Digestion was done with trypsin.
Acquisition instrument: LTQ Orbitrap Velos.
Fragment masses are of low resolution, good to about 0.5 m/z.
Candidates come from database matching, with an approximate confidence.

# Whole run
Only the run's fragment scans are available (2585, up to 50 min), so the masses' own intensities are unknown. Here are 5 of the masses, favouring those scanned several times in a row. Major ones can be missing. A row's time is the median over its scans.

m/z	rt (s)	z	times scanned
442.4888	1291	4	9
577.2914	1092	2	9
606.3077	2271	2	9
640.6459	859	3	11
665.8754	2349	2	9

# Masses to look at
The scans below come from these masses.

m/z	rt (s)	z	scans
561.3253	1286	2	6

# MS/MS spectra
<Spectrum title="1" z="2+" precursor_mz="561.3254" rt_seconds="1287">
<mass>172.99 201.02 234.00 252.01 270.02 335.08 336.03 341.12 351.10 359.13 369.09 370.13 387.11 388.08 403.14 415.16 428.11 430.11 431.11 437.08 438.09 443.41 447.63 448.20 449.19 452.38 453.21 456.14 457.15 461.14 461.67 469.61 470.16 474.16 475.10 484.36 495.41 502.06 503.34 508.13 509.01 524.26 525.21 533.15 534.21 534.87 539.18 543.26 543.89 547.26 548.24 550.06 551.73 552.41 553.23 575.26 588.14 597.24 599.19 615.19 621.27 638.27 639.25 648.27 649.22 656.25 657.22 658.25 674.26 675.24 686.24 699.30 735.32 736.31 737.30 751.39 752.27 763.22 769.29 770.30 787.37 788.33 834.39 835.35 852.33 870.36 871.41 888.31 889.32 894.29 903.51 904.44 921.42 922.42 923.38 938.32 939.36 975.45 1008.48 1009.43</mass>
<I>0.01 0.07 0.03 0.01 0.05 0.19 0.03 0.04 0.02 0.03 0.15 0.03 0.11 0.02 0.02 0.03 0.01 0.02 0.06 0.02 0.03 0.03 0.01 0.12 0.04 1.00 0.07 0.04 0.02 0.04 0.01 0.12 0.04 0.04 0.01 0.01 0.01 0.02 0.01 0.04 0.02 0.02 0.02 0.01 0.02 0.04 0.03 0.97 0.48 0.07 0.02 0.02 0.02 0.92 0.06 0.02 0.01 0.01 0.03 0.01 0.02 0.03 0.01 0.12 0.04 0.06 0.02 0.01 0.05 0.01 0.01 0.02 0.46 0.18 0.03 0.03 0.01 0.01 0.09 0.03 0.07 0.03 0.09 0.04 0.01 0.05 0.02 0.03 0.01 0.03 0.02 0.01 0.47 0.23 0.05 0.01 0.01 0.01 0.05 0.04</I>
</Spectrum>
Explained peaks: b2 = 201.02; y2 = 234.00; b3-H2O = 270.02; y3 = 335.08; b4-H2O = 369.09; b4 = 387.11; b4 iso1 = 388.08; y4-NH3 = 431.11; y4 = 448.20; y4 iso1 = 449.19; y9-H2O(2+) = 452.38; b5-H2O = 456.14; y9(2+) = 461.14; b5 = 474.16; b5 iso1 = 475.10; precursor-H2O(2+) = 552.41; y6 = 648.27; y6 iso1 = 649.22; b7-H2O = 656.25; b7-H2O iso1 = 657.22; b7 = 674.26; b7 iso1 = 675.24; y7 = 735.32; y7 iso1 = 736.31; b8-H2O = 769.29; b8-H2O iso1 = 770.30; b8 = 787.37; b8 iso1 = 788.33; y8 = 834.39; y8 iso1 = 835.35; b9-H2O = 870.36; b9-H2O iso1 = 871.41; y9-H2O = 903.51; y9 = 921.42; y9 iso1 = 922.42; y10 = 1008.48; y10 iso1 = 1009.43
Hits:
* LSSVSTVLTSK 99%

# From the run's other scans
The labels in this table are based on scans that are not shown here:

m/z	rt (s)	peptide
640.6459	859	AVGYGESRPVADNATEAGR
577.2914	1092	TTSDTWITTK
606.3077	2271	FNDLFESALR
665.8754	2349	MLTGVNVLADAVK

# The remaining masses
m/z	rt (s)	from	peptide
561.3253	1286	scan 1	LSSVSTVLTSK
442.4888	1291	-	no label